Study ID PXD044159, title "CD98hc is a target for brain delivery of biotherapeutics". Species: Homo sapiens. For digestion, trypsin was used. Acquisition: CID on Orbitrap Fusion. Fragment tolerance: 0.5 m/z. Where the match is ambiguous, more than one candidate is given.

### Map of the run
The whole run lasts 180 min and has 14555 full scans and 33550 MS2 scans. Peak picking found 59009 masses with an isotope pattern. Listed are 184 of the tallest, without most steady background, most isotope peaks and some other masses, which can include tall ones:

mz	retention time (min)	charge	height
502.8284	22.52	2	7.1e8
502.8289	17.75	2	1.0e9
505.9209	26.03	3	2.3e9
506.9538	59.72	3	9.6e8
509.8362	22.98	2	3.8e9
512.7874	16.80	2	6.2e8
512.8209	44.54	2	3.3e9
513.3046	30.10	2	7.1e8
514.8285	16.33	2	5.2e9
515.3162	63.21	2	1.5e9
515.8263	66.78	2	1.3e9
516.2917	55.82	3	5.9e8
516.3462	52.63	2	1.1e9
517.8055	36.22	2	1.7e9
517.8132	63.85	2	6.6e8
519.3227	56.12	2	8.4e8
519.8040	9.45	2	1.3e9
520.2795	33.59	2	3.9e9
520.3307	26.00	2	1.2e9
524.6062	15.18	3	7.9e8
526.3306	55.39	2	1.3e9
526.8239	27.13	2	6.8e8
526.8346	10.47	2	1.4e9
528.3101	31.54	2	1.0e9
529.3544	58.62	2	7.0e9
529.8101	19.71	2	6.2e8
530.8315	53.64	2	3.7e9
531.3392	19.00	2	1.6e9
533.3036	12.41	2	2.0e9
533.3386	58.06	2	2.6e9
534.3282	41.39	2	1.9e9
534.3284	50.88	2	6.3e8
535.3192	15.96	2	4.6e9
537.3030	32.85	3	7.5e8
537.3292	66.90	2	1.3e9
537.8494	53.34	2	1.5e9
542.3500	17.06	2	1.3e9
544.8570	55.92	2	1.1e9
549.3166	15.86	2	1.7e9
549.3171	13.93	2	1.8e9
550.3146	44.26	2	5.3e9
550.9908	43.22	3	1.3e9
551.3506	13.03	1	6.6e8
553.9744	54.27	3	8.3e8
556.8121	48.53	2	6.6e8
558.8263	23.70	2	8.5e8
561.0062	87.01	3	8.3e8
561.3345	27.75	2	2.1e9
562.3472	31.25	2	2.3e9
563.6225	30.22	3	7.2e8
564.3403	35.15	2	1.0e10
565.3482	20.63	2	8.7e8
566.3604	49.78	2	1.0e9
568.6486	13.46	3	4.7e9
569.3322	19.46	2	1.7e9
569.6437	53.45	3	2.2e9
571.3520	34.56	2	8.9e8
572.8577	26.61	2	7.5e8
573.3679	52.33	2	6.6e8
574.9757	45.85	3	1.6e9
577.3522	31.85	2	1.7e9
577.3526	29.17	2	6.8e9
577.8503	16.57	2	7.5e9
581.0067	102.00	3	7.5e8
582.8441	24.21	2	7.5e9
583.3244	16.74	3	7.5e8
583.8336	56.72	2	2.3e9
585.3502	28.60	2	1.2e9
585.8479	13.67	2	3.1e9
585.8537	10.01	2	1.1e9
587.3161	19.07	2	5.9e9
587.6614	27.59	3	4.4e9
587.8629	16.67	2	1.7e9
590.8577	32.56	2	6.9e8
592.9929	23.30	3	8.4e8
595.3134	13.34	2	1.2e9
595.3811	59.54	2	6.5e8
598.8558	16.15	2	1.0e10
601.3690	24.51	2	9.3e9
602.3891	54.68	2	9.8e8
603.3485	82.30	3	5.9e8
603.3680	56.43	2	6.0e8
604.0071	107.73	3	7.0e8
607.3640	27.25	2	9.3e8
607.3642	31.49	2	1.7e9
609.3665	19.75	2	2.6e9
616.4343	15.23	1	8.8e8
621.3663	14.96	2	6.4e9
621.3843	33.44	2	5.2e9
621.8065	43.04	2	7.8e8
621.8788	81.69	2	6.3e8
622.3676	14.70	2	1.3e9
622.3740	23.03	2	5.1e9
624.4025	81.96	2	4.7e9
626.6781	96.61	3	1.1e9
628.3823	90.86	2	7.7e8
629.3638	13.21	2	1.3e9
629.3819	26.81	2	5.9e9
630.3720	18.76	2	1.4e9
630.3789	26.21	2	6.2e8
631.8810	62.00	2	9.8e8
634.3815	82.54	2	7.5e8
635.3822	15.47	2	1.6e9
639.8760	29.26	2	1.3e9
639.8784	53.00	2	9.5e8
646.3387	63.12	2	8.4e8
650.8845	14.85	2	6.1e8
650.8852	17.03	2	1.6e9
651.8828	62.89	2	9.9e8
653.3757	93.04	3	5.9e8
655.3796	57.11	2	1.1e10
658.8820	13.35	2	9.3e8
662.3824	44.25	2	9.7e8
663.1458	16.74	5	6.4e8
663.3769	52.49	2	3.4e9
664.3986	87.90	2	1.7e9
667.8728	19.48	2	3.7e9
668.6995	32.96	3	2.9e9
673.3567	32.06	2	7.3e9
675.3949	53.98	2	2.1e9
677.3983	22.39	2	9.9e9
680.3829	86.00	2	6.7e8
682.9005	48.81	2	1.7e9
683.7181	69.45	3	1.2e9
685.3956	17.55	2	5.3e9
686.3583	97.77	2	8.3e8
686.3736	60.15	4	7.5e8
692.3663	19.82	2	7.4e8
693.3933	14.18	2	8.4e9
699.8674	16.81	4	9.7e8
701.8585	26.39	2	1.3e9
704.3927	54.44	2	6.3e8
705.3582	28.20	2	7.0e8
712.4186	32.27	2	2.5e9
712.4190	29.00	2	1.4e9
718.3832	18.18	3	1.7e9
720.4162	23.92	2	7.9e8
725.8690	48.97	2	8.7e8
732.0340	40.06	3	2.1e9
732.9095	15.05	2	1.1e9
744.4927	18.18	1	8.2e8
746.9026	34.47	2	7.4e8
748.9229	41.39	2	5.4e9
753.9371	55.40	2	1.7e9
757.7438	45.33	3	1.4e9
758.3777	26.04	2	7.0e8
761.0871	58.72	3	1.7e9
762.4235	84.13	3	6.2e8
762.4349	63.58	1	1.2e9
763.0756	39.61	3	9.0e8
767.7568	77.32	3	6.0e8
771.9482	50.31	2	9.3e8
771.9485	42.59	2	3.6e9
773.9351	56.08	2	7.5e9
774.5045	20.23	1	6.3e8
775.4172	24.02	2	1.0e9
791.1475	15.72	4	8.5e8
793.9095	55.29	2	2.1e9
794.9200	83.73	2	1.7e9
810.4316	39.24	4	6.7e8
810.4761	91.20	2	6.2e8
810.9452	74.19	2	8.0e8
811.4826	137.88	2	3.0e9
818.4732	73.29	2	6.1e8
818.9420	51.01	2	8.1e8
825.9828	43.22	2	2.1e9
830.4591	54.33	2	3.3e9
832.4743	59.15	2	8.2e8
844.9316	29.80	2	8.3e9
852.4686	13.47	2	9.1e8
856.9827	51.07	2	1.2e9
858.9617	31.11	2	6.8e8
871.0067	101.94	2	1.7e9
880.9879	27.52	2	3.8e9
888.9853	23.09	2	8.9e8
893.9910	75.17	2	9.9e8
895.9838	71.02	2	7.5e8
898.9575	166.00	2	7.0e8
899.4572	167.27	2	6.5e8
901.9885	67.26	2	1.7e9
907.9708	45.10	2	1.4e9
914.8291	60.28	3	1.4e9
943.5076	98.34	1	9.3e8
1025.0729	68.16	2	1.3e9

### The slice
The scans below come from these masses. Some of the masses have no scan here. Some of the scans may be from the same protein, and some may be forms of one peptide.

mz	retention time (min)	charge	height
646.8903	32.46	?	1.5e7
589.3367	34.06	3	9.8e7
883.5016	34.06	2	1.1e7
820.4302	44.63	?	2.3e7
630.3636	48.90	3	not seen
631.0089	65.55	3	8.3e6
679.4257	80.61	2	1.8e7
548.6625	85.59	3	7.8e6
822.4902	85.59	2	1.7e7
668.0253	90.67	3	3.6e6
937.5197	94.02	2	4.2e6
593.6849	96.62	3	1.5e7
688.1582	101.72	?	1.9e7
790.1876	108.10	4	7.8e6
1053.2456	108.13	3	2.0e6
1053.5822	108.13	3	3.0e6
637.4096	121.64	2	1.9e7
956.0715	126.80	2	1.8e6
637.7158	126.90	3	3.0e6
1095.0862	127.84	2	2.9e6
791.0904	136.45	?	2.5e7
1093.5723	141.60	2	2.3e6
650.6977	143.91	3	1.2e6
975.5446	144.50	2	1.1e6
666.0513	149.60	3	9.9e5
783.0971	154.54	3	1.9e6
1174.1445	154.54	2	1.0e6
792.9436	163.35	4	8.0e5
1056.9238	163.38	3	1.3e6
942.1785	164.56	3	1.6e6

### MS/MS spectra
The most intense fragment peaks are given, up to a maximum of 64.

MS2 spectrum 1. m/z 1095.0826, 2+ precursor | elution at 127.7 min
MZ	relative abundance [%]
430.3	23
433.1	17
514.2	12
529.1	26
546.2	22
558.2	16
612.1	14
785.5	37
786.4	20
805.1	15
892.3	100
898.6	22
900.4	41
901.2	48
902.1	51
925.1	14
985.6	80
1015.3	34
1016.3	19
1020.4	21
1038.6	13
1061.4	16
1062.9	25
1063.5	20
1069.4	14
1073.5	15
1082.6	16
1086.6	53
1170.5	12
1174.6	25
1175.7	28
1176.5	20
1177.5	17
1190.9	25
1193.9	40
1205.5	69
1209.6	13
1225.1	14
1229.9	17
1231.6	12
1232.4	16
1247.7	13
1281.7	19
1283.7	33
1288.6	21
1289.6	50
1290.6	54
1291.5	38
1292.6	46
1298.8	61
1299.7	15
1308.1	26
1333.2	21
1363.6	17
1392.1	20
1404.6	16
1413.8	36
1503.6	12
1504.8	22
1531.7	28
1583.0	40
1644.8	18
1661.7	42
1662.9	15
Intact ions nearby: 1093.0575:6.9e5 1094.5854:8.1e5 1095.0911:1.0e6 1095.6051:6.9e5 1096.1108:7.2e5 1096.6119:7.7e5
Marked peaks: 900.4 y7 | 1015.3 y8 +N(+0.98) | 1291.5 y10 +YL | 1404.6 y11 +I | 1503.6 y12 +V | 558.2 b3 +(+229.16)-ITN | 785.5 b5 +QV | 898.6 b6 +I | 1061.4 b7 +Y | 1174.6 b8 +L | 1289.6 b9 +N(+0.98) | 786.4 b5 iso1 | 1016.3 y8 iso1
First choice: (+229.16)-ITNQVIYLN(+0.98)PPIEEC(+57.02)R 70%
Protein: Cytoplasmic dynein 1 heavy chain 1 (DYNC1H1, Q14204), if the peptide is right

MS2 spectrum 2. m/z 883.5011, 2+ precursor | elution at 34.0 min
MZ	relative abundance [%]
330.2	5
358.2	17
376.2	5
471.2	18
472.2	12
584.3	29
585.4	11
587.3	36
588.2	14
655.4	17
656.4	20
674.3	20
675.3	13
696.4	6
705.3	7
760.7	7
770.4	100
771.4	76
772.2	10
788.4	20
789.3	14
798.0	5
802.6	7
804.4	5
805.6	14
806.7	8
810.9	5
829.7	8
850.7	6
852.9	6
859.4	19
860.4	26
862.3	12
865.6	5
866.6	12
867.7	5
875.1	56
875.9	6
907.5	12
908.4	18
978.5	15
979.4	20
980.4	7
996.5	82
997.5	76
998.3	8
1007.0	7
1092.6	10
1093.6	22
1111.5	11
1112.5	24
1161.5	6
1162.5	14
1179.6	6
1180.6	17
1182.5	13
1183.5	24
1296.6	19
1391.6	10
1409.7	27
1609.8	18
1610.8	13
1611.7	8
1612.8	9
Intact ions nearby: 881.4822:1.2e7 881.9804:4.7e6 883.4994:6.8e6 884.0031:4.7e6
Marked peaks: 376.2 y1 +K(+229.16) | 587.3 y3 +PN | 674.3 y4 +S | 788.4 y5 +N | 859.4 y6 +A | 996.5 y7 +H | 1111.5 y8 +D | 1182.5 y9 +A | 705.3 y11++ +LL | 358.2 b1 +(+229.16)-Q | 471.2 b2 +L | 584.3 b3 +L | 655.4 b4 +A | 770.4 b5 +D | 907.5 b6 +H | 978.5 b7 +A | 1092.6 b8 +N | 1179.6 b9 +S | 656.4 y4-H2O | 979.4 y7-NH3 | 1093.6 y8-H2O | 1391.6 y11-NH3 | 1161.5 b9-H2O | 1162.5 b9-NH3 | 330.2 a1 | 585.4 b3 iso1 | 588.2 y3 iso1 | 980.4 y7-NH3 iso1
First choice: (+229.16)-QLLADHANSPNK(+229.16) 99%
Protein: Trifunctional enzyme subunit alpha, mitochondrial (HADHA, P40939)

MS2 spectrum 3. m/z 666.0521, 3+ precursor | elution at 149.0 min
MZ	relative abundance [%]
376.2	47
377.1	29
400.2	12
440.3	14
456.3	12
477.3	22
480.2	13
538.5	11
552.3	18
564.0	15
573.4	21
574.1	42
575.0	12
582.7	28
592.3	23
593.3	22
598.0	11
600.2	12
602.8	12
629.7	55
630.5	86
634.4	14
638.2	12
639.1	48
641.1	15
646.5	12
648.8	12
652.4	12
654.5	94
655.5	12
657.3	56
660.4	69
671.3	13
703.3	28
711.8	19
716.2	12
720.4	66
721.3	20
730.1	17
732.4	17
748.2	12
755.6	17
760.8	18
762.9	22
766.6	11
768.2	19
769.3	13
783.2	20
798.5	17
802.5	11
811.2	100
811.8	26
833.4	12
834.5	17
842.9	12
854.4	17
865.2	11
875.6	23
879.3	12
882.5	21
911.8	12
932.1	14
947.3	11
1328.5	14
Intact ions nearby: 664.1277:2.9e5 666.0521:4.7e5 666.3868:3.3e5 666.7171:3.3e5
Marked peaks: 376.2 y1 +K(+229.16) | 477.3 y2 +T | 592.3 y3 +D | 720.4 y4 +Q | 833.4 y5 +L | 671.3 b5 | 834.5 b6 +Y | 582.7 b9++ +LES | 639.1 b10++ +L | 760.8 b12++ +QD | 811.2 b13++ +T | 654.5 y9-H2O++ | 629.7 b10-H2O++ | 703.3 y4-NH3 or b11++ | 660.4 precursor-H2O+++ | 721.3 y4 iso1
First choice: (+229.16)-ATVAVYLESLQDTK(+229.16) 99%
Protein: Apolipoprotein B-100 (APOB, P04114)

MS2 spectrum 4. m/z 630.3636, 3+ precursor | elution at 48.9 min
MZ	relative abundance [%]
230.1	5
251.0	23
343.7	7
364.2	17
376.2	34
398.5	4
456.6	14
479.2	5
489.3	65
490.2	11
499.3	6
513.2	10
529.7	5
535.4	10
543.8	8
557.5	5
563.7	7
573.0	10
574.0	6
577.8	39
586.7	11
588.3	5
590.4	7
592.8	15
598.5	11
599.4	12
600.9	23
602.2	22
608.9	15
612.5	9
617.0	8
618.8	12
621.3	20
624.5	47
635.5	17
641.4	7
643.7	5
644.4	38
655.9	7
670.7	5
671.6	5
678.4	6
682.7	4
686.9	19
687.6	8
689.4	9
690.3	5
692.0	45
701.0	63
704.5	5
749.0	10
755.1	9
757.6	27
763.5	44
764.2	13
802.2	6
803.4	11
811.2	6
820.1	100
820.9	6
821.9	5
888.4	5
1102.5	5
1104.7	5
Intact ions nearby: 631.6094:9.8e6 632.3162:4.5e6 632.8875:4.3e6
Marked peaks: 376.2 y1 +K(+229.16) | 489.3 y2 +L | 602.2 y3 +I | 689.4 y4 +S | 803.4 y5 +N | 599.4 y8++ +QHE | 655.9 y9++ +L | 763.5 y11++ +SQ | 820.1 y12++ +I | 888.4 y13++ +H | 592.8 y13+++ | 251.0 b2 +LH | 364.2 b3 +I | 479.2 b8++ | 543.8 b9++ +E | 600.9 b10++ +N | 644.4 b11++ +S | 701.0 b12++ +I | 757.6 b13++ +L | 635.5 b11-H2O++ | 692.0 b12-H2O++ or b6 | 624.5 precursor-H2O+++ | 490.2 y2 iso1 | 690.3 y4 iso1
First choice: LHISQLQHENSILK(+229.16) 99%
Protein: Dynactin subunit 1 (DCTN1, Q14203)

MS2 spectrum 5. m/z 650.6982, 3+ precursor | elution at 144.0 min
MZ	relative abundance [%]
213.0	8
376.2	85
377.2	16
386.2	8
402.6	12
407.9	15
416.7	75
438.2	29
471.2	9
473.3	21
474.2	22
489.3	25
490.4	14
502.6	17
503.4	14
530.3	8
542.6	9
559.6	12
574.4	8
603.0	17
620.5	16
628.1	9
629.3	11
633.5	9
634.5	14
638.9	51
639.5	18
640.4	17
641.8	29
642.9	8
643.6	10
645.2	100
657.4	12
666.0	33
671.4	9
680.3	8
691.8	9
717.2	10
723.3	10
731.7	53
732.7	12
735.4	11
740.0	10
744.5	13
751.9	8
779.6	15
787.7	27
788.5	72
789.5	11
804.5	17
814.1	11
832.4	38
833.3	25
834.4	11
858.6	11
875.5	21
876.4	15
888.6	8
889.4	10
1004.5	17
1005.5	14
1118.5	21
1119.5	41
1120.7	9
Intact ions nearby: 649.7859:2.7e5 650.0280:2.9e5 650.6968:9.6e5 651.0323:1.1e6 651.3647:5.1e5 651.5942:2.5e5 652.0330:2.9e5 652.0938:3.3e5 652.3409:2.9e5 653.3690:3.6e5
Marked peaks: 376.2 y1 +K(+229.16) | 489.3 y2 +L | 620.5 y3 +M | 735.4 y4 +D | 832.4 y5 +P | 416.7 y5++ | 474.2 y6++ +N | 657.4 b4 | 875.5 b6 +FA | 1004.5 b7 +E | 1118.5 b8 +N | 666.0 b10++ +PD | 731.7 b11++ +M | 438.2 b6++ or b2-H2O | 804.5 y12++ or b5 | 377.2 y1 iso1 | 833.3 y5 iso1 | 876.4 b6 iso1
First choice: (+229.16)-ILSNFAENPDMLK(+229.16) 99%
Protein: Armadillo repeat-containing X-linked protein 2 (ARMCX2, Q7L311)

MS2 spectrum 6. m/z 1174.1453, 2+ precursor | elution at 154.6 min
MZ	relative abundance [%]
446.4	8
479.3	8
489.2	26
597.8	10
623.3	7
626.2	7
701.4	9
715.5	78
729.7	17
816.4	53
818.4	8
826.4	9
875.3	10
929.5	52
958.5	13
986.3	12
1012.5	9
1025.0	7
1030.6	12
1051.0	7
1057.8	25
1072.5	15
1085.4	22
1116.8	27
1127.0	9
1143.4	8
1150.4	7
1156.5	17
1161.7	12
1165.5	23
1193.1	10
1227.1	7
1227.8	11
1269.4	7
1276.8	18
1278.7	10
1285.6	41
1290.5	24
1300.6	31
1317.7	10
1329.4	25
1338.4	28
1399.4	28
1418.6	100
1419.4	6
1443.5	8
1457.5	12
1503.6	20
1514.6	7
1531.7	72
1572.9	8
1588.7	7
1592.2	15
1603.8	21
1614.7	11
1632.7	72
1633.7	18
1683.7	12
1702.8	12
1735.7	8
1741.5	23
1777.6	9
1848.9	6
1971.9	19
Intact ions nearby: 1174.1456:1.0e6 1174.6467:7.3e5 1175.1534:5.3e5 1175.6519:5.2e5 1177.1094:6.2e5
Marked peaks: 489.2 y2 +LK(+229.16) | 715.5 y4 +PE | 816.4 y5 +T | 1057.8 y7 +QL | 1317.7 y9 +ME | 1603.8 y12 +GQT | 1848.9 y14 +NM | 1290.5 b10 | 1531.7 b12 +QL | 1632.7 b13 +T | 1971.9 b16 +PEL | 1012.5 b8-H2O | 1143.4 b9-H2O | 1514.6 b12-NH3 | 1614.7 b13-H2O | 929.5 y6 or b7 | 1418.6 y10 or b11 | 1633.7 b13 iso1
First choice: (+229.16)-VIGNMGQTMEQLTPELK(+229.16) 99%
Protein: Apolipoprotein B-100 (APOB, P04114)

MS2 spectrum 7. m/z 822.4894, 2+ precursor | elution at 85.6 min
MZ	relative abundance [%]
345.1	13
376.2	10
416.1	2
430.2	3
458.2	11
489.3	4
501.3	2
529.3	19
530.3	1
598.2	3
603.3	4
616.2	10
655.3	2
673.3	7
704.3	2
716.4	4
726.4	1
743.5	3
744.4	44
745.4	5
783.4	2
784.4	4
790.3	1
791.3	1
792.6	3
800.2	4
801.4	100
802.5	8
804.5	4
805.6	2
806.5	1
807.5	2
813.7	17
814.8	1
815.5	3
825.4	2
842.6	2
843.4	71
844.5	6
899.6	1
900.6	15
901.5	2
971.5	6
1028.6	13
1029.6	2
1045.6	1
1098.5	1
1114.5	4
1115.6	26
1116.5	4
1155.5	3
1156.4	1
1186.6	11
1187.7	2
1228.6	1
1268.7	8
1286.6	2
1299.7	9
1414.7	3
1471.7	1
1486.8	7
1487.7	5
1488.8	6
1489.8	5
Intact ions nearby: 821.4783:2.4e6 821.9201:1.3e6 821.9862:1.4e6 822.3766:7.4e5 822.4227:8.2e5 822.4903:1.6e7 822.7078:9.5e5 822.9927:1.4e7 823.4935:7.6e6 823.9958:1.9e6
Marked peaks: 376.2 y1 +K(+229.16) | 489.3 y2 +L | 603.3 y3 +N | 704.3 y4 +T | 801.4 y5 +P | 900.6 y6 +V | 971.5 y7 +A | 1028.6 y8 +G | 1115.6 y9 +S | 1186.6 y10 +A | 1299.7 y11 +L | 345.1 b1 +(+229.16)-D | 458.2 b2 +L | 529.3 b3 +A | 616.2 b4 +S | 673.3 b5 +G | 744.4 b6 +A | 843.4 b7 +V | 1155.5 b10 +PTN | 1268.7 b11 +L | 783.4 y5-H2O | 784.4 y5-NH3 | 598.2 b4-H2O | 655.3 b5-H2O | 825.4 b7-H2O | 430.2 a2 | 501.3 a3 | 716.4 a6 | 815.5 a7 | 813.7 precursor-H2O++ | 530.3 b3 iso1 | 745.4 b6 iso1 | 802.5 y5 iso1 | 844.5 b7 iso1 | 901.5 y6 iso1 | 1029.6 y8 iso1 | 1116.5 y9 iso1 | 1156.4 b10 iso1 | 1187.7 y10 iso1
First choice: (+229.16)-DLASGAVPTNLK(+229.16) 99%
Protein: Microtubule-associated protein 1A (MAP1A, P78559)

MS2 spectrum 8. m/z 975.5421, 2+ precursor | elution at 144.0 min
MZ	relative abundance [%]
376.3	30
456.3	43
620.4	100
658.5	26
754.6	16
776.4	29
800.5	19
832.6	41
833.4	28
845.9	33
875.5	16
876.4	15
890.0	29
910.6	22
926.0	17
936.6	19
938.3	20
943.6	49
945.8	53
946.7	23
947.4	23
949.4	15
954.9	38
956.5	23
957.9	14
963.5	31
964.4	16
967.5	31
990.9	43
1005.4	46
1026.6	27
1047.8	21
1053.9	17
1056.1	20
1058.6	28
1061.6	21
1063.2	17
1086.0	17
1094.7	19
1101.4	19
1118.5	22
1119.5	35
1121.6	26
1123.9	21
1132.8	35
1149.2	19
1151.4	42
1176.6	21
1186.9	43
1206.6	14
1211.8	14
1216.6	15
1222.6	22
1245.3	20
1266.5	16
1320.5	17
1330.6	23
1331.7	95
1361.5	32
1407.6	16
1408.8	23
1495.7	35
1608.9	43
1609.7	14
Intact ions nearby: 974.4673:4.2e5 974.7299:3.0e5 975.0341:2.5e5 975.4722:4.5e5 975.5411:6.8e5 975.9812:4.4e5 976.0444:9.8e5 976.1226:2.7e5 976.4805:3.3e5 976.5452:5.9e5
Same neutral mass as scan 5, at another charge and at about the same time. Recurring here: that scan's b6, b8, y1, y3 and y5.
Marked peaks: 376.3 y1 +K(+229.16) | 620.4 y3 +ML | 832.6 y5 +PD | 1407.6 y10 | 456.3 b2 +(+229.16)-IL | 875.5 b6 | 1118.5 b8 +EN | 1330.6 b10 +PD | 1058.6 y7-NH3 | 1101.4 b8-NH3 | 776.4 a5 | 967.5 precursor-NH3++
First choice: (+229.16)-ILSNFAENPDMLK(+229.16) 99%
Protein: Armadillo repeat-containing X-linked protein 2 (ARMCX2, Q7L311)

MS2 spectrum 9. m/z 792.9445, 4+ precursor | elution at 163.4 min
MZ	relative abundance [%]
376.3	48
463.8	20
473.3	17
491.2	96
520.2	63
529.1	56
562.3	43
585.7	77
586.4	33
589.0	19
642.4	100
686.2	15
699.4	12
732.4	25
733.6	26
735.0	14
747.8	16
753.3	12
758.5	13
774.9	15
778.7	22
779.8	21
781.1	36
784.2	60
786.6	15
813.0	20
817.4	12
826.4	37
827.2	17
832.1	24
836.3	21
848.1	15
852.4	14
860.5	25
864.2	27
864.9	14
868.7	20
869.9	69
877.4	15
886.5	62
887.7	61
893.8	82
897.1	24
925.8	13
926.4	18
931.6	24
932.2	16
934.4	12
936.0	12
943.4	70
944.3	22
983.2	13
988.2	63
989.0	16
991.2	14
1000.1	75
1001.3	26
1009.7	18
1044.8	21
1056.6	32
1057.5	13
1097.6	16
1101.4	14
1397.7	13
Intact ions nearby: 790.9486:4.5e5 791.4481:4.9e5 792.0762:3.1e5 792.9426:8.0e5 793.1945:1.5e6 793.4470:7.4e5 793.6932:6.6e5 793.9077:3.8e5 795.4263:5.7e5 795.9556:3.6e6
Marked peaks: 376.3 y1 +K(+229.16) | 491.2 y2 +D | 562.3 y3 +A | 732.4 y5 +GL | 860.5 y6 +Q | 589.0 y9++ +QTS | 781.1 y13++ | 886.5 y15++ +PN | 943.4 y16++ +N | 1000.1 y17++ +I | 1056.6 y18++ +L | 897.1 b14++ | 473.3 y2-H2O | 991.2 y17-H2O++ | 826.4 b5-NH3 | 926.4 b6-H2O | 852.4 b13-H2O++ | 988.2 b16-H2O++ | 827.2 b5-NH3 iso1
First choice: (+229.16)-EENIQTLLINPNIATVQTSQGLADK(+229.16) 99%
Protein: Multifunctional protein CAD (CAD, P27708)

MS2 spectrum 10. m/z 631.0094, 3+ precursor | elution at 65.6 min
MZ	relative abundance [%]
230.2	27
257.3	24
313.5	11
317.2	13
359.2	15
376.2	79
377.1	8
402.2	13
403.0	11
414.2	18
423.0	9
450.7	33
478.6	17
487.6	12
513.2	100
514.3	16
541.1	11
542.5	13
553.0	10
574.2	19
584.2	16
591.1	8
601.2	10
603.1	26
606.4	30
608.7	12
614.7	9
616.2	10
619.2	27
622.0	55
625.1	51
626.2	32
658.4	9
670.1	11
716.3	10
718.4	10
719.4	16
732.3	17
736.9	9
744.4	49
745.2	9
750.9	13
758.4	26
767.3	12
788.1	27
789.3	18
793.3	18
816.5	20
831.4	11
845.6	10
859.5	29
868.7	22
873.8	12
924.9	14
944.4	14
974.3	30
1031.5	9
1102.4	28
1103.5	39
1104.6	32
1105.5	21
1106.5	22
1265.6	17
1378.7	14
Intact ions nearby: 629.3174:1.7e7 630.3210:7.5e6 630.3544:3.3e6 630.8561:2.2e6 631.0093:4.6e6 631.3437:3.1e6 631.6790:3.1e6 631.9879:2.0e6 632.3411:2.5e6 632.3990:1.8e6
Marked peaks: 376.2 y1 +K(+229.16) | 513.2 y2 +H | 257.3 y2++ | 788.1 y11++ | 317.2 b1 +(+229.16)-S | 414.2 b2 +P | 744.4 b5 +C(+57.02)GL | 974.3 b7 +TE | 1102.4 b8 +Q | 1265.6 b9 +Y | 1378.7 b10 +L | 758.4 b11++ +H | 359.2 y1-NH3 | 622.0 y8-H2O++ | 478.6 b7-H2O++ | 716.3 a5 | 574.2 b3 or y7++ | 625.1 precursor-H2O+++ | 377.1 y1 iso1 | 514.3 y2 iso1 | 745.2 b5 iso1
First choice: (+229.16)-SPC(+57.02)GLTEQYLHK(+229.16) 99%
Protein: Microtubule-associated protein 1A (MAP1A, P78559)

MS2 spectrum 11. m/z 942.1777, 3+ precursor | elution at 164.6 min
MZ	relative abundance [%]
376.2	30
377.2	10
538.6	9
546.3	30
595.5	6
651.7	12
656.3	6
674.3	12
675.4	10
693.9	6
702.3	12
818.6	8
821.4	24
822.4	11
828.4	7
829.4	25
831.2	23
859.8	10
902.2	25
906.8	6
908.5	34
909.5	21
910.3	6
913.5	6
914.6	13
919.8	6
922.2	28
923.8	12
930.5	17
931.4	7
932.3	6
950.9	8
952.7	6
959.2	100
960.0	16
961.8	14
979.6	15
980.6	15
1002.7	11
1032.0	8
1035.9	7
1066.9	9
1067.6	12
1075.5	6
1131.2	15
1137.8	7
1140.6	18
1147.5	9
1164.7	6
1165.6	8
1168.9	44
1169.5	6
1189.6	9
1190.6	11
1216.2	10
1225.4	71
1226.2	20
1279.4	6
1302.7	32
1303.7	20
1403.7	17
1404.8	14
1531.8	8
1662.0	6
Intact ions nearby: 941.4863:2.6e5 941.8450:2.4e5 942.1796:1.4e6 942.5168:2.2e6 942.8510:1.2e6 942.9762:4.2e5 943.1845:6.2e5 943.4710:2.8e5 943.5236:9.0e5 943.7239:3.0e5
Marked peaks: 376.2 y1 +K(+229.16) | 546.3 y3 +GL | 674.3 y4 +Q | 821.4 y5 +F | 908.5 y6 +S | 979.6 y7 +A | 1164.7 y9 +GQ | 818.6 y13++ | 656.3 b4 | 1189.6 b8 | 1302.7 b9 +L | 1403.7 b10 +T | 1531.8 b11 +Q | 831.2 b12++ +E | 859.8 b13++ +G | 923.8 b14++ +Q | 959.2 b15++ +A | 1002.7 b16++ +S | 1168.9 b19++ +FQG | 1225.4 b20++ +L | 1147.5 y9-NH3 | 914.6 b14-H2O++ | 1131.2 b18-H2O++ | 1216.2 b20-H2O++ | 702.3 b10++ or y11-H2O++ | 930.5 b6-NH3 or y15-H2O++ | 377.2 y1 iso1 | 822.4 y5 iso1 | 909.5 y6 iso1 | 1303.7 b9 iso1 | 1404.8 b10 iso1
First choice: (+229.16)-AQNLYQELLTQEGQASFQGLK(+229.16) 99%
Protein: Apolipoprotein B-100 (APOB, P04114)

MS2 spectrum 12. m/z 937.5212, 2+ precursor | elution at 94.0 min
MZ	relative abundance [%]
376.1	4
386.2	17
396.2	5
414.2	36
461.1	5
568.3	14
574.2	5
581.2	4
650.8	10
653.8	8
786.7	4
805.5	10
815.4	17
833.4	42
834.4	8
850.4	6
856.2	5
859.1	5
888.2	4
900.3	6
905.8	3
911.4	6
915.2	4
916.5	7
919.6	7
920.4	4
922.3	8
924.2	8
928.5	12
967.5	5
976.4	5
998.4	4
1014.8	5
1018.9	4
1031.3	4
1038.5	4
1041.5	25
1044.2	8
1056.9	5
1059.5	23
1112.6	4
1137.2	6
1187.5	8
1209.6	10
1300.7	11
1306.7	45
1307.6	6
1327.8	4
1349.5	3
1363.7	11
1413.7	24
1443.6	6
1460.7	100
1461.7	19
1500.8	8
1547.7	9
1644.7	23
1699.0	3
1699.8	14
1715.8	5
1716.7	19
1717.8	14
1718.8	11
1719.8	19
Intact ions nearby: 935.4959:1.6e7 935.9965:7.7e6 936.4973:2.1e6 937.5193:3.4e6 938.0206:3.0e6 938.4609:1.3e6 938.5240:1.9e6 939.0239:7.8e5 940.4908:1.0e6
Marked peaks: 461.1 y4 | 574.2 y5 +L | 1041.5 y9 | 1112.6 y10 +A | 1209.6 y11 +P | 1306.7 y12 +P | 653.8 y12++ | 1363.7 y13 +G | 1460.7 y14 +P | 1547.7 y15 +S | 414.2 b2 +(+229.16)-PS | 568.3 b4 +PG | 833.4 b7 +PPA | 1059.5 b9 +PE | 1187.5 b10 +Q | 1300.7 b11 +L | 1413.7 b12 +L | 1500.8 b13 +S | 1699.8 b15 +QA | 1443.6 y14-NH3 | 396.2 b2-H2O | 386.2 a2 | 805.5 a7 | 815.4 y7 or b7-H2O | 928.5 precursor-H2O++ | 834.4 b7 iso1 | 1307.6 y12 iso1 | 1461.7 y14 iso1
First choice: (+229.16)-PSPGPPAPEQLLSQAR 99%
Protein: Nitric oxide synthase 3 (NOS3, P29474)

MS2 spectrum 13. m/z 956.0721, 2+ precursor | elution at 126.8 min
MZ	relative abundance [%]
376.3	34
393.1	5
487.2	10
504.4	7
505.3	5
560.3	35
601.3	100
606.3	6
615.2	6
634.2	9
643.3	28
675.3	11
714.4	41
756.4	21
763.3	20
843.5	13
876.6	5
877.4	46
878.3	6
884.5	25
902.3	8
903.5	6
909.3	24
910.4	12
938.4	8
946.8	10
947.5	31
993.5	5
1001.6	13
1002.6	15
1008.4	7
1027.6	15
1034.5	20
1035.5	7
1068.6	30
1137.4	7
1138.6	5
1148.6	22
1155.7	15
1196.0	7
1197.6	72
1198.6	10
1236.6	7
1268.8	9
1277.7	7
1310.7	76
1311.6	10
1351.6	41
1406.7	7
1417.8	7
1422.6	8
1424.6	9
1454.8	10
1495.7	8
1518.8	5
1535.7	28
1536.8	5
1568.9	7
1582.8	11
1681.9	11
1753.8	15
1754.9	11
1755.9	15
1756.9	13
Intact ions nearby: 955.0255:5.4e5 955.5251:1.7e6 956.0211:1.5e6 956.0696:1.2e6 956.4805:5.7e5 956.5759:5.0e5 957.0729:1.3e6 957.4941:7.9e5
Marked peaks: 376.3 y1 +K(+229.16) | 504.4 y2 +Q | 601.3 y3 +P | 714.4 y4 +L | 843.5 y5 +E | 1027.6 y7 +AL | 1155.7 y8 +Q | 1268.8 y9 +I | 1454.8 y11 +GE | 1568.9 y12 +N | 643.3 b4 | 756.4 b5 +I | 884.5 b6 +Q | 1068.6 b8 +AL | 1197.6 b9 +E | 1310.7 b10 +L | 1535.7 b12 +PQ | 487.2 y2-NH3 | 1518.8 b12-NH3 | 615.2 a4 | 946.8 precursor-H2O++ | 1198.6 b9 iso1 | 1311.6 b10 iso1 | 1536.8 b12 iso1
First choice: (+229.16)-LNGEIQALELPQK(+229.16) 99%
Protein: Apolipoprotein B-100 (APOB, P04114)

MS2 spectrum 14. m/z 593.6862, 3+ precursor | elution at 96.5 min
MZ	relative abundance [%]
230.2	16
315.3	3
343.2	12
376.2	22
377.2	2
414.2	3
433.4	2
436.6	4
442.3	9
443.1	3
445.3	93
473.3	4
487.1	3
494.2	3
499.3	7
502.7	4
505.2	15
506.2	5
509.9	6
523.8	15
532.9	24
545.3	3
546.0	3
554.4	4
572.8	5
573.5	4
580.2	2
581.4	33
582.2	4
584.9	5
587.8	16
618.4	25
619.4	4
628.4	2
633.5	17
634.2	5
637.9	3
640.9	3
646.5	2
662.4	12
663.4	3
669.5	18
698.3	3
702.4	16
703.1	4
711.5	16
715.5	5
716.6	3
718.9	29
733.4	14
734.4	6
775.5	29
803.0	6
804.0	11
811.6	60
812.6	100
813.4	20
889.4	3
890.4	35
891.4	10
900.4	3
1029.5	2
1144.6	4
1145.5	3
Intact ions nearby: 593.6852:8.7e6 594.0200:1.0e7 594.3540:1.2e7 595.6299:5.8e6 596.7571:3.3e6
Marked peaks: 376.2 y1 +K(+229.16) | 505.2 y2 +E | 618.4 y3 +L | 733.4 y4 +N(+0.98) | 445.3 y5++ +R | 502.7 y6++ +D | 640.9 y8++ +YL | 669.5 y9++ +G | 718.9 y10++ +V | 343.2 b1 +(+229.16)-L | 442.3 b2 +V | 499.3 b3 +G | 662.4 b4 +Y | 775.5 b5 +L | 890.4 b6 +D | 523.8 b7++ +R | 581.4 b8++ +N(+0.98) | 637.9 b9++ +L | 702.4 b10++ +E | 1029.5 b7-NH3 | 1144.6 b8-NH3 | 315.3 a1 | 414.2 a2 | 587.8 precursor-H2O+++ | 377.2 y1 iso1 | 443.1 b2 iso1 | 506.2 y2 iso1 | 619.4 y3 iso1 | 663.4 b4 iso1 | 734.4 y4 iso1 | 891.4 b6 iso1 | 1145.5 b8-NH3 iso1
First choice: (+229.16)-LVGYLDRN(+0.98)LEK(+229.16) 99%
Protein: Prosaposin (PSAP, P07602)

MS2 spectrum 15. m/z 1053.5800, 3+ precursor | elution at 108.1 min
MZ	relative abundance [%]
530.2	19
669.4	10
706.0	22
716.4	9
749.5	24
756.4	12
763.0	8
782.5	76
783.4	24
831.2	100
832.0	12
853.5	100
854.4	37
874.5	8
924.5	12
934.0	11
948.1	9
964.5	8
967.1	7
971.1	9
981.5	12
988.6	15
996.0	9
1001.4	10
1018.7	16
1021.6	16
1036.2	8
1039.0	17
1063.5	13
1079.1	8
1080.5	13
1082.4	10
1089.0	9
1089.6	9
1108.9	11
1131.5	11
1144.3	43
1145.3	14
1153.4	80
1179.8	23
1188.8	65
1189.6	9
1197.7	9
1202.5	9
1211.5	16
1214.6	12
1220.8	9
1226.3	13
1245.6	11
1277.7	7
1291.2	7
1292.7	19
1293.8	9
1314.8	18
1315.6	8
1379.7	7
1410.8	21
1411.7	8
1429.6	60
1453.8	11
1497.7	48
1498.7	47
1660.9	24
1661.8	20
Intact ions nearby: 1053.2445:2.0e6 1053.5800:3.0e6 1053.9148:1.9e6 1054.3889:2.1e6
Marked peaks: 530.2 y3 +GPK(+229.16) | 756.4 y5 +PE | 853.5 y6 +P | 981.5 y7 +Q | 1292.7 y10 +PLT | 1379.7 y11 +S | 1660.9 y14 +PPS | 831.2 y14++ | 874.5 y15++ +S | 1188.8 y21++ | 1245.6 y22++ +L | 1429.6 y26++ | 669.4 b5 | 1410.8 b12 | 706.0 b12++ | 1497.7 b13 +S | 749.5 b13++ | 1039.0 b19++ | 1089.0 b20++ +T | 1153.4 b21++ +Q | 1314.8 b24++ +PPE | 964.5 y7-NH3 | 924.5 b17-H2O++ | 1144.3 b21-H2O++ | 782.5 b6 or y13++ | 934.0 b17++ or y16-H2O++ | 1082.4 y8 or y19-H2O++ | 854.4 y6 iso1 | 1293.8 y10 iso1 | 1411.7 b12 iso1 | 1498.7 b13 iso1 | 1661.8 y14 iso1
First choice: (+229.16)-APASLLPPAPEHSPPSSPLTQPPEGPK(+229.16) as its M+1 isotope 99%
Protein: Nitric oxide synthase 3 (NOS3, P29474)

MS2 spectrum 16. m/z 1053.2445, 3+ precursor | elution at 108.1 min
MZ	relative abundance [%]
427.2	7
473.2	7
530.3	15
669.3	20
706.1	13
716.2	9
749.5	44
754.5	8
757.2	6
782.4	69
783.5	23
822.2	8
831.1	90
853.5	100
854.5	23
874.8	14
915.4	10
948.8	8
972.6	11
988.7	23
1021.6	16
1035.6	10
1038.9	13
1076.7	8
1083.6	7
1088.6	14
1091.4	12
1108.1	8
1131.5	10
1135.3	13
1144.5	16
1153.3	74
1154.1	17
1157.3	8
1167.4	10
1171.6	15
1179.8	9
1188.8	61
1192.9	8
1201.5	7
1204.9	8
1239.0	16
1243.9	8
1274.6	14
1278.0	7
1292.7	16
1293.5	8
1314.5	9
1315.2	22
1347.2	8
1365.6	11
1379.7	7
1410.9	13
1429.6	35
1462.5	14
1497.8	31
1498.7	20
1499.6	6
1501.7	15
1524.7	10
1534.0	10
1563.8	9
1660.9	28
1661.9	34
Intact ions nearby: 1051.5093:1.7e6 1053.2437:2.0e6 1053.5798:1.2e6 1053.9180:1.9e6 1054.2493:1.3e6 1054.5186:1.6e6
Marked peaks: 473.2 y2 +PK(+229.16) | 530.3 y3 +G | 853.5 y6 +PPE | 427.2 y6++ | 1292.7 y10 | 1379.7 y11 +S | 1563.8 y13 +PS | 1660.9 y14 +P | 831.1 y14++ | 874.8 y15++ +S | 1091.4 y19++ | 1188.8 y21++ +PP | 1429.6 y26++ | 669.3 b5 | 1410.9 b12 | 706.1 b12++ | 1497.8 b13 +S | 749.5 b13++ | 1038.9 b19++ | 1153.3 b21++ +TQ | 1201.5 b22++ +P | 1315.2 b24++ +PE | 1274.6 y10-H2O | 782.4 b6 or y13++ | 1131.5 y20-NH3++ or y20-H2O++ | 854.5 y6 iso1 | 1293.5 y10 iso1 | 1498.7 b13 iso1 | 1661.9 y14 iso1
First choice: (+229.16)-APASLLPPAPEHSPPSSPLTQPPEGPK(+229.16) 99%
Protein: Nitric oxide synthase 3 (NOS3, P29474)

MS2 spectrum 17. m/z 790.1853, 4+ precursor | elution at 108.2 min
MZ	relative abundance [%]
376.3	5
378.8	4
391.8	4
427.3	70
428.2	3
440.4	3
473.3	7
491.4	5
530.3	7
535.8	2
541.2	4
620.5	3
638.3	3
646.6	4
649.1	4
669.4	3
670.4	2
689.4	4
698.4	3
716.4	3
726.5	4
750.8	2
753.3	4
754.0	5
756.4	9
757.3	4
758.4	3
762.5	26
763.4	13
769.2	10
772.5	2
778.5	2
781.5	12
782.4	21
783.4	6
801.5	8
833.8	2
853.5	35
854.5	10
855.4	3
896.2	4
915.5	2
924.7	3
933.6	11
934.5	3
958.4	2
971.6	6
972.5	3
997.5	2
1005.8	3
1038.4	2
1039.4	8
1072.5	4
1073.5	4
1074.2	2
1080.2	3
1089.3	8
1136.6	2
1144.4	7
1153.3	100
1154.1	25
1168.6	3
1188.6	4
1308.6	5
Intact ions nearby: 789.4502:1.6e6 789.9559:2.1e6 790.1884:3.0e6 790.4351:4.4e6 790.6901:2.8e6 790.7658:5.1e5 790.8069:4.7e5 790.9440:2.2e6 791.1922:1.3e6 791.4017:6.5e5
Same neutral mass as scan 16, at another charge and at about the same time. The peaks in common include that scan's b5, b21++, y2, y3, y6, y6++ and y21++.
Marked peaks: 376.3 y1 +K(+229.16) | 473.3 y2 +P | 530.3 y3 +G | 756.4 y5 +PE | 853.5 y6 +P | 427.3 y6++ | 1188.6 y21++ | 669.4 b5 | 933.6 b17++ | 1153.3 b21++ | 782.4 b6 or y13++ | 757.3 y5 iso1 | 854.5 y6 iso1
First choice: (+229.16)-APASLLPPAPEHSPPSSPLTQPPEGPK(+229.16) 90%
Protein: Nitric oxide synthase 3 (NOS3, P29474)

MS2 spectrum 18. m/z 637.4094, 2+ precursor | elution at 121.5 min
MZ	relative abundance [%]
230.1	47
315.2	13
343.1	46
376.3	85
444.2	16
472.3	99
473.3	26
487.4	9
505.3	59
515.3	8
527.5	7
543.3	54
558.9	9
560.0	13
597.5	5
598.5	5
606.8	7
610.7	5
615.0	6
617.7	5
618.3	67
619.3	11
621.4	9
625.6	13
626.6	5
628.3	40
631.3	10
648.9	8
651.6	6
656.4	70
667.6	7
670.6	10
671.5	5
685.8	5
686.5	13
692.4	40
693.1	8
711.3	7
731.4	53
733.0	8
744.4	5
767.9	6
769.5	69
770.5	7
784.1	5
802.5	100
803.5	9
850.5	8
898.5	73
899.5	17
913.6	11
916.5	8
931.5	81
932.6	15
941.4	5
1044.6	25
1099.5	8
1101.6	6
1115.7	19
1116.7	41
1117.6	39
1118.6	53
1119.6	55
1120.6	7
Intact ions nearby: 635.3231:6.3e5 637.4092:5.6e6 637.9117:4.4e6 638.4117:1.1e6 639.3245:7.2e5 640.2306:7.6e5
Marked peaks: 376.3 y1 +K(+229.16) | 505.3 y2 +E | 618.3 y3 +L | 731.4 y4 +L | 802.5 y5 +A | 931.5 y6 +E | 343.1 b1 +(+229.16)-L | 472.3 b2 +E | 543.3 b3 +A | 656.4 b4 +L | 769.5 b5 +L | 898.5 b6 +E | 487.4 y2-H2O | 913.6 y6-H2O | 315.2 a1 | 444.2 a2 | 515.3 a3 | 628.3 precursor-H2O++ | 473.3 b2 iso1 | 619.3 y3 iso1 | 770.5 b5 iso1 | 803.5 y5 iso1 | 899.5 b6 iso1 | 932.6 y6 iso1
First choice: (+229.16)-LEALLEK(+229.16) 99%
Protein: Microtubule-associated protein 1A (MAP1A, P78559) (or a close relative)

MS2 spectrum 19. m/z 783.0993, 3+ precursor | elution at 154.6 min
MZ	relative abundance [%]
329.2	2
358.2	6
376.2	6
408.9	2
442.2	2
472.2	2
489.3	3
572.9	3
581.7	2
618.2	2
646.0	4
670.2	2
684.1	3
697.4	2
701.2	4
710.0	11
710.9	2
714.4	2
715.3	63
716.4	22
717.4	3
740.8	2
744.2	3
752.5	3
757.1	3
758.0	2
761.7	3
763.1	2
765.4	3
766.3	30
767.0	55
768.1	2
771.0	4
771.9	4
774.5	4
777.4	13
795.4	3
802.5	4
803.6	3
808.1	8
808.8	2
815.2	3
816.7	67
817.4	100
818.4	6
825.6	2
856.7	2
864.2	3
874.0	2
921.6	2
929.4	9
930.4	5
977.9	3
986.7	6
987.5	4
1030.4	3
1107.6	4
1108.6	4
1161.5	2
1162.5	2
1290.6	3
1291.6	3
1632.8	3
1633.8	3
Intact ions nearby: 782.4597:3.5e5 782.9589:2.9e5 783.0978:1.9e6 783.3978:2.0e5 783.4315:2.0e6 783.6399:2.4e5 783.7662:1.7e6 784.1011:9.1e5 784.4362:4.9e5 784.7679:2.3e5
The same neutral mass as scan 6, at another charge and at about the same time. Recurring here: scan 6's b10, b13, y2 and y4.
Marked peaks: 376.2 y1 +K(+229.16) | 489.3 y2 +L | 715.3 y4 +PE | 408.9 y5++ +T | 802.5 y12++ | 329.2 b1 +(+229.16)-V | 442.2 b2 +I | 744.2 b5 +GNM | 1030.4 b8 +GQT | 1161.5 b9 +M | 1290.6 b10 +E | 646.0 b10++ | 766.3 b12++ +QL | 1632.8 b13 +T | 986.7 b16++ +PEL | 472.2 y2-NH3 | 808.1 b13-H2O++ | 710.0 y10++ or b11++ | 816.7 y5 or b13++ | 929.4 y6 or b7 | 777.4 precursor-H2O+++ | 716.4 y4 iso1 | 1162.5 b9 iso1 | 1633.8 b13 iso1
First choice: (+229.16)-VIGNMGQTMEQLTPELK(+229.16) 99%
Protein: Apolipoprotein B-100 (APOB, P04114)

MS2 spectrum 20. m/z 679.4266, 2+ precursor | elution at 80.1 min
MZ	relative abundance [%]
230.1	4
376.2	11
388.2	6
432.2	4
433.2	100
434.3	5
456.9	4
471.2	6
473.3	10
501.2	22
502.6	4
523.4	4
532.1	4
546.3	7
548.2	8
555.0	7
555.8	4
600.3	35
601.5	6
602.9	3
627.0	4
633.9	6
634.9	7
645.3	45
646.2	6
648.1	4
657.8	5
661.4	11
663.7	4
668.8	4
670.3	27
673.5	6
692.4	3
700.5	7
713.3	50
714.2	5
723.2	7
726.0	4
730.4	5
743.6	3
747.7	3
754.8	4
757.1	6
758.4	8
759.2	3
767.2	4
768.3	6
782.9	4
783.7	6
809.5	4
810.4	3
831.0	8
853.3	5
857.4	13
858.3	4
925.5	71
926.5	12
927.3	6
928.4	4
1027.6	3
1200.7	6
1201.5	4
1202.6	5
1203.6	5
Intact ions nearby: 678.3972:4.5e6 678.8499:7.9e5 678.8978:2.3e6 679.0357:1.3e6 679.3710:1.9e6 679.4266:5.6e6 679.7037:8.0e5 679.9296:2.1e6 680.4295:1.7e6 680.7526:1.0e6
Marked peaks: 376.2 y1 +K(+229.16) | 433.2 y2 +G | 548.2 y3 +N(+0.98) | 645.3 y4 +P | 758.4 y5 +L | 857.4 y6 +V | 1027.6 y8 +GI | 388.2 b2 +(+229.16)-TG | 501.2 b3 +I | 600.3 b4 +V | 713.3 b5 +L | 810.4 b6 +P | 925.5 b7 +N(+0.98) | 473.3 a3 | 670.3 precursor-H2O++ | 434.3 y2 iso1 | 601.5 b4 iso1 | 646.2 y4 iso1 | 714.2 b5 iso1 | 858.3 y6 iso1 | 926.5 b7 iso1
First choice: (+229.16)-TGIVLPN(+0.98)GK(+229.16) 99%
Protein: Microtubule-associated protein 1A (MAP1A, P78559)

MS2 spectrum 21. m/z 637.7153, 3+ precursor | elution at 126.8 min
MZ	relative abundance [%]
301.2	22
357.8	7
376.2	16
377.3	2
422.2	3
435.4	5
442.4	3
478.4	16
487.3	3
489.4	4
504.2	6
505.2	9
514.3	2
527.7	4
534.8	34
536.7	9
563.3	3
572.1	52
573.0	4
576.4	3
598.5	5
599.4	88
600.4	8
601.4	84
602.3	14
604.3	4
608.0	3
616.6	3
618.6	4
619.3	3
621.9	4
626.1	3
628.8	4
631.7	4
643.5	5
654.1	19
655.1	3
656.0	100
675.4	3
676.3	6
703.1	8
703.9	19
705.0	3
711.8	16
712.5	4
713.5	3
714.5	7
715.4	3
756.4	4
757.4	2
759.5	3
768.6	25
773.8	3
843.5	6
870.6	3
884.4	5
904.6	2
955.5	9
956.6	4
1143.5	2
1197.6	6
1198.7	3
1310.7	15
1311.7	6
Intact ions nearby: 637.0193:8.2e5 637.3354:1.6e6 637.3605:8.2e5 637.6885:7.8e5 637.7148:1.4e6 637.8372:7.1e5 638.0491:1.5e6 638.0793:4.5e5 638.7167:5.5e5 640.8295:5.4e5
Same neutral mass as scan 13, in a different charge state and at about the same time. Recurring here: scan 13's b6, b9, b10, y1, y2, y3, y4 and y5.
Marked peaks: 376.2 y1 +K(+229.16) | 504.2 y2 +Q | 601.4 y3 +P | 301.2 y3++ | 714.5 y4 +L | 357.8 y4++ | 843.5 y5 +E | 422.2 y5++ | 756.4 b5 | 884.4 b6 +Q | 955.5 b7 +A | 478.4 b7++ | 534.8 b8++ +L | 1197.6 b9 +E | 599.4 b9++ | 1310.7 b10 +L | 656.0 b10++ | 768.6 b12++ +PQ | 487.3 y2-NH3 | 505.2 y7-H2O++ | 377.3 y1 iso1 | 602.3 y3 iso1 | 715.4 y4 iso1 | 757.4 b5 iso1 | 1198.7 b9 iso1 | 1311.7 b10 iso1
First choice: (+229.16)-LNGEIQALELPQK(+229.16) 99%
Protein: Apolipoprotein B-100 (APOB, P04114)

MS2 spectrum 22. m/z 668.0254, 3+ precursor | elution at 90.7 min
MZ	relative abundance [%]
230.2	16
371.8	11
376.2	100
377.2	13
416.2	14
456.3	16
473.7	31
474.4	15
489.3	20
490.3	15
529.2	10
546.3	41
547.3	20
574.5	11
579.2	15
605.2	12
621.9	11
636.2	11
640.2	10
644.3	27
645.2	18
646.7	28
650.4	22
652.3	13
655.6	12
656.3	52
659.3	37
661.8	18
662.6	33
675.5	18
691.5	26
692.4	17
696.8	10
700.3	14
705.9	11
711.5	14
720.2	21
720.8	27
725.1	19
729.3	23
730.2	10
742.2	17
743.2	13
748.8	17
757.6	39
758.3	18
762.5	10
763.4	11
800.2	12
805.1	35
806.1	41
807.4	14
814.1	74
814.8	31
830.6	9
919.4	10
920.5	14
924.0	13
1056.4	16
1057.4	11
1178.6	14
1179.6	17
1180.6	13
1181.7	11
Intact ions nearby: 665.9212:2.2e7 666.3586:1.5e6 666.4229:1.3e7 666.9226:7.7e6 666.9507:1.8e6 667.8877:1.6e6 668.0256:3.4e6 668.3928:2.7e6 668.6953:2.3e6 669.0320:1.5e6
Marked peaks: 376.2 y1 +K(+229.16) | 489.3 y2 +L | 546.3 y3 +G | 675.5 y4 +E | 762.5 y5 +S | 473.7 y7++ +PS | 646.7 y10++ +TMN | 1056.4 b9 | 757.6 b14++ | 814.1 b15++ +L | 805.1 b15-H2O++ | 529.2 b9++ or y3-NH3 | 377.2 y1 iso1 | 547.3 y3 iso1 | 1057.4 b9 iso1
First choice: NLHVVFTMNPSSEGLK(+229.16) 99%
Protein: Cytoplasmic dynein 1 heavy chain 1 (DYNC1H1, Q14204)

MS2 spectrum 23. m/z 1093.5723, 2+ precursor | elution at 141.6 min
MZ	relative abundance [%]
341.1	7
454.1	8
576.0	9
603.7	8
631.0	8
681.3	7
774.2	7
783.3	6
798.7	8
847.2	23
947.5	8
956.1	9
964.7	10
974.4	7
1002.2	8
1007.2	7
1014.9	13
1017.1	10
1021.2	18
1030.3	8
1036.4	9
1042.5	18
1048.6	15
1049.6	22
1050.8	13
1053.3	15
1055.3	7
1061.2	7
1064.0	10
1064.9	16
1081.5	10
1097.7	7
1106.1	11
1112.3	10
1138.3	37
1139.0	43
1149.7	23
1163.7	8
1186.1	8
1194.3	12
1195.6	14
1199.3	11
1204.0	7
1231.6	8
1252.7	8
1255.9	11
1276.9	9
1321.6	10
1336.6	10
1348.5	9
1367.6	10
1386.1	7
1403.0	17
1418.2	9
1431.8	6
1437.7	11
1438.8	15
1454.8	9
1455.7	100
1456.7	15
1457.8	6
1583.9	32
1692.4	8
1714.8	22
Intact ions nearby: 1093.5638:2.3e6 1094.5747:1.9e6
Marked peaks: 947.5 y7 | 1048.6 y8 +T | 1195.6 y9 +F | 1455.7 y11 +PY | 1583.9 y12 +Q | 1714.8 y13 +M | 1138.3 b10 | 1437.7 y11-H2O | 783.3 y12-H2O++ | 956.1 y15-H2O++ | 341.1 b4-H2O | 454.1 b5-H2O | 974.4 b9-NH3 | 1456.7 y11 iso1
First choice: DAATIMQPYFTSNGLVTK(+229.16) 99%
Protein: Cytoplasmic dynein 1 heavy chain 1 (DYNC1H1, Q14204)

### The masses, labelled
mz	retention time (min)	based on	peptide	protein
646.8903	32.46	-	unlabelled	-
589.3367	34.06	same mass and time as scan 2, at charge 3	(+229.16)-QLLADHANSPNK(+229.16)	HADHA
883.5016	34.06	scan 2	(+229.16)-QLLADHANSPNK(+229.16)	HADHA
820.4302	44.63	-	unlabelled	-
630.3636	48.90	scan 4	LHISQLQHENSILK(+229.16)	DCTN1
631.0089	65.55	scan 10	(+229.16)-SPC(+57.02)GLTEQYLHK(+229.16)	MAP1A
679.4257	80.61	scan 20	(+229.16)-TGIVLPN(+0.98)GK(+229.16)	MAP1A
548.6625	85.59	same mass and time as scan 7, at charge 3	(+229.16)-DLASGAVPTNLK(+229.16)	MAP1A
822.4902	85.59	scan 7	(+229.16)-DLASGAVPTNLK(+229.16)	MAP1A
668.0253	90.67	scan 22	NLHVVFTMNPSSEGLK(+229.16)	DYNC1H1
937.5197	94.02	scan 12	(+229.16)-PSPGPPAPEQLLSQAR	NOS3
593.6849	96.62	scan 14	(+229.16)-LVGYLDRN(+0.98)LEK(+229.16)	PSAP
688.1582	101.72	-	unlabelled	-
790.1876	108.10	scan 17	(+229.16)-APASLLPPAPEHSPPSSPLTQPPEGPK(+229.16)	NOS3
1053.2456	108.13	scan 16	(+229.16)-APASLLPPAPEHSPPSSPLTQPPEGPK(+229.16)	NOS3
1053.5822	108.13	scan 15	(+229.16)-APASLLPPAPEHSPPSSPLTQPPEGPK(+229.16) as its M+1 isotope	NOS3
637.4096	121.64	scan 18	(+229.16)-LEALLEK(+229.16)	MAP1A (or a close relative)
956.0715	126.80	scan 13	(+229.16)-LNGEIQALELPQK(+229.16)	APOB
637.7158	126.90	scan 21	(+229.16)-LNGEIQALELPQK(+229.16)	APOB
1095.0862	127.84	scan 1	(+229.16)-ITNQVIYLN(+0.98)PPIEEC(+57.02)R (uncertain)	DYNC1H1, if the peptide is right
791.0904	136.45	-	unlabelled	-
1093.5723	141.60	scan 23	DAATIMQPYFTSNGLVTK(+229.16)	DYNC1H1
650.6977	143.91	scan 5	(+229.16)-ILSNFAENPDMLK(+229.16)	ARMCX2
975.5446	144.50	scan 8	(+229.16)-ILSNFAENPDMLK(+229.16)	ARMCX2
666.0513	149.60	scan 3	(+229.16)-ATVAVYLESLQDTK(+229.16)	APOB
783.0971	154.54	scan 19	(+229.16)-VIGNMGQTMEQLTPELK(+229.16)	APOB
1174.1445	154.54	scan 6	(+229.16)-VIGNMGQTMEQLTPELK(+229.16)	APOB
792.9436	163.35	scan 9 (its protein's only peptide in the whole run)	(+229.16)-EENIQTLLINPNIATVQTSQGLADK(+229.16)	CAD (rests on one peptide)
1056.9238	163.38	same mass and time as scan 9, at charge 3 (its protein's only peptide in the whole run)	(+229.16)-EENIQTLLINPNIATVQTSQGLADK(+229.16)	CAD (rests on one peptide)
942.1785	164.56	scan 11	(+229.16)-AQNLYQELLTQEGQASFQGLK(+229.16)	APOB

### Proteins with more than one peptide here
- Scans 3, 6, 11, 13, 19 and 21: 4 peptides of Apolipoprotein B-100 (APOB, P04114). These scans cover residues 491-507, 2450-2462, 2475-2488 and 4148-4168 of its 4563 residues.
- Scans 7, 10, 18 and 20: 4 peptides of Microtubule-associated protein 1A (MAP1A, P78559). These scans cover residues 227-235, 298-309, 1172-1183 and 1611-1617 of its 2803 residues. 1 of the peptides could also come from a close relative.
- Scans 12, 15, 16 and 17: 2 peptides of Nitric oxide synthase 3 (NOS3, P29474). These scans cover residues 41-67 and 113-128 of its 1203 residues.
- Scans 22 and 23: 2 peptides of Cytoplasmic dynein 1 heavy chain 1 (DYNC1H1, Q14204). These scans cover residues 2418-2435 and 3061-3076 of its 4646 residues. Scan 1 may belong here too.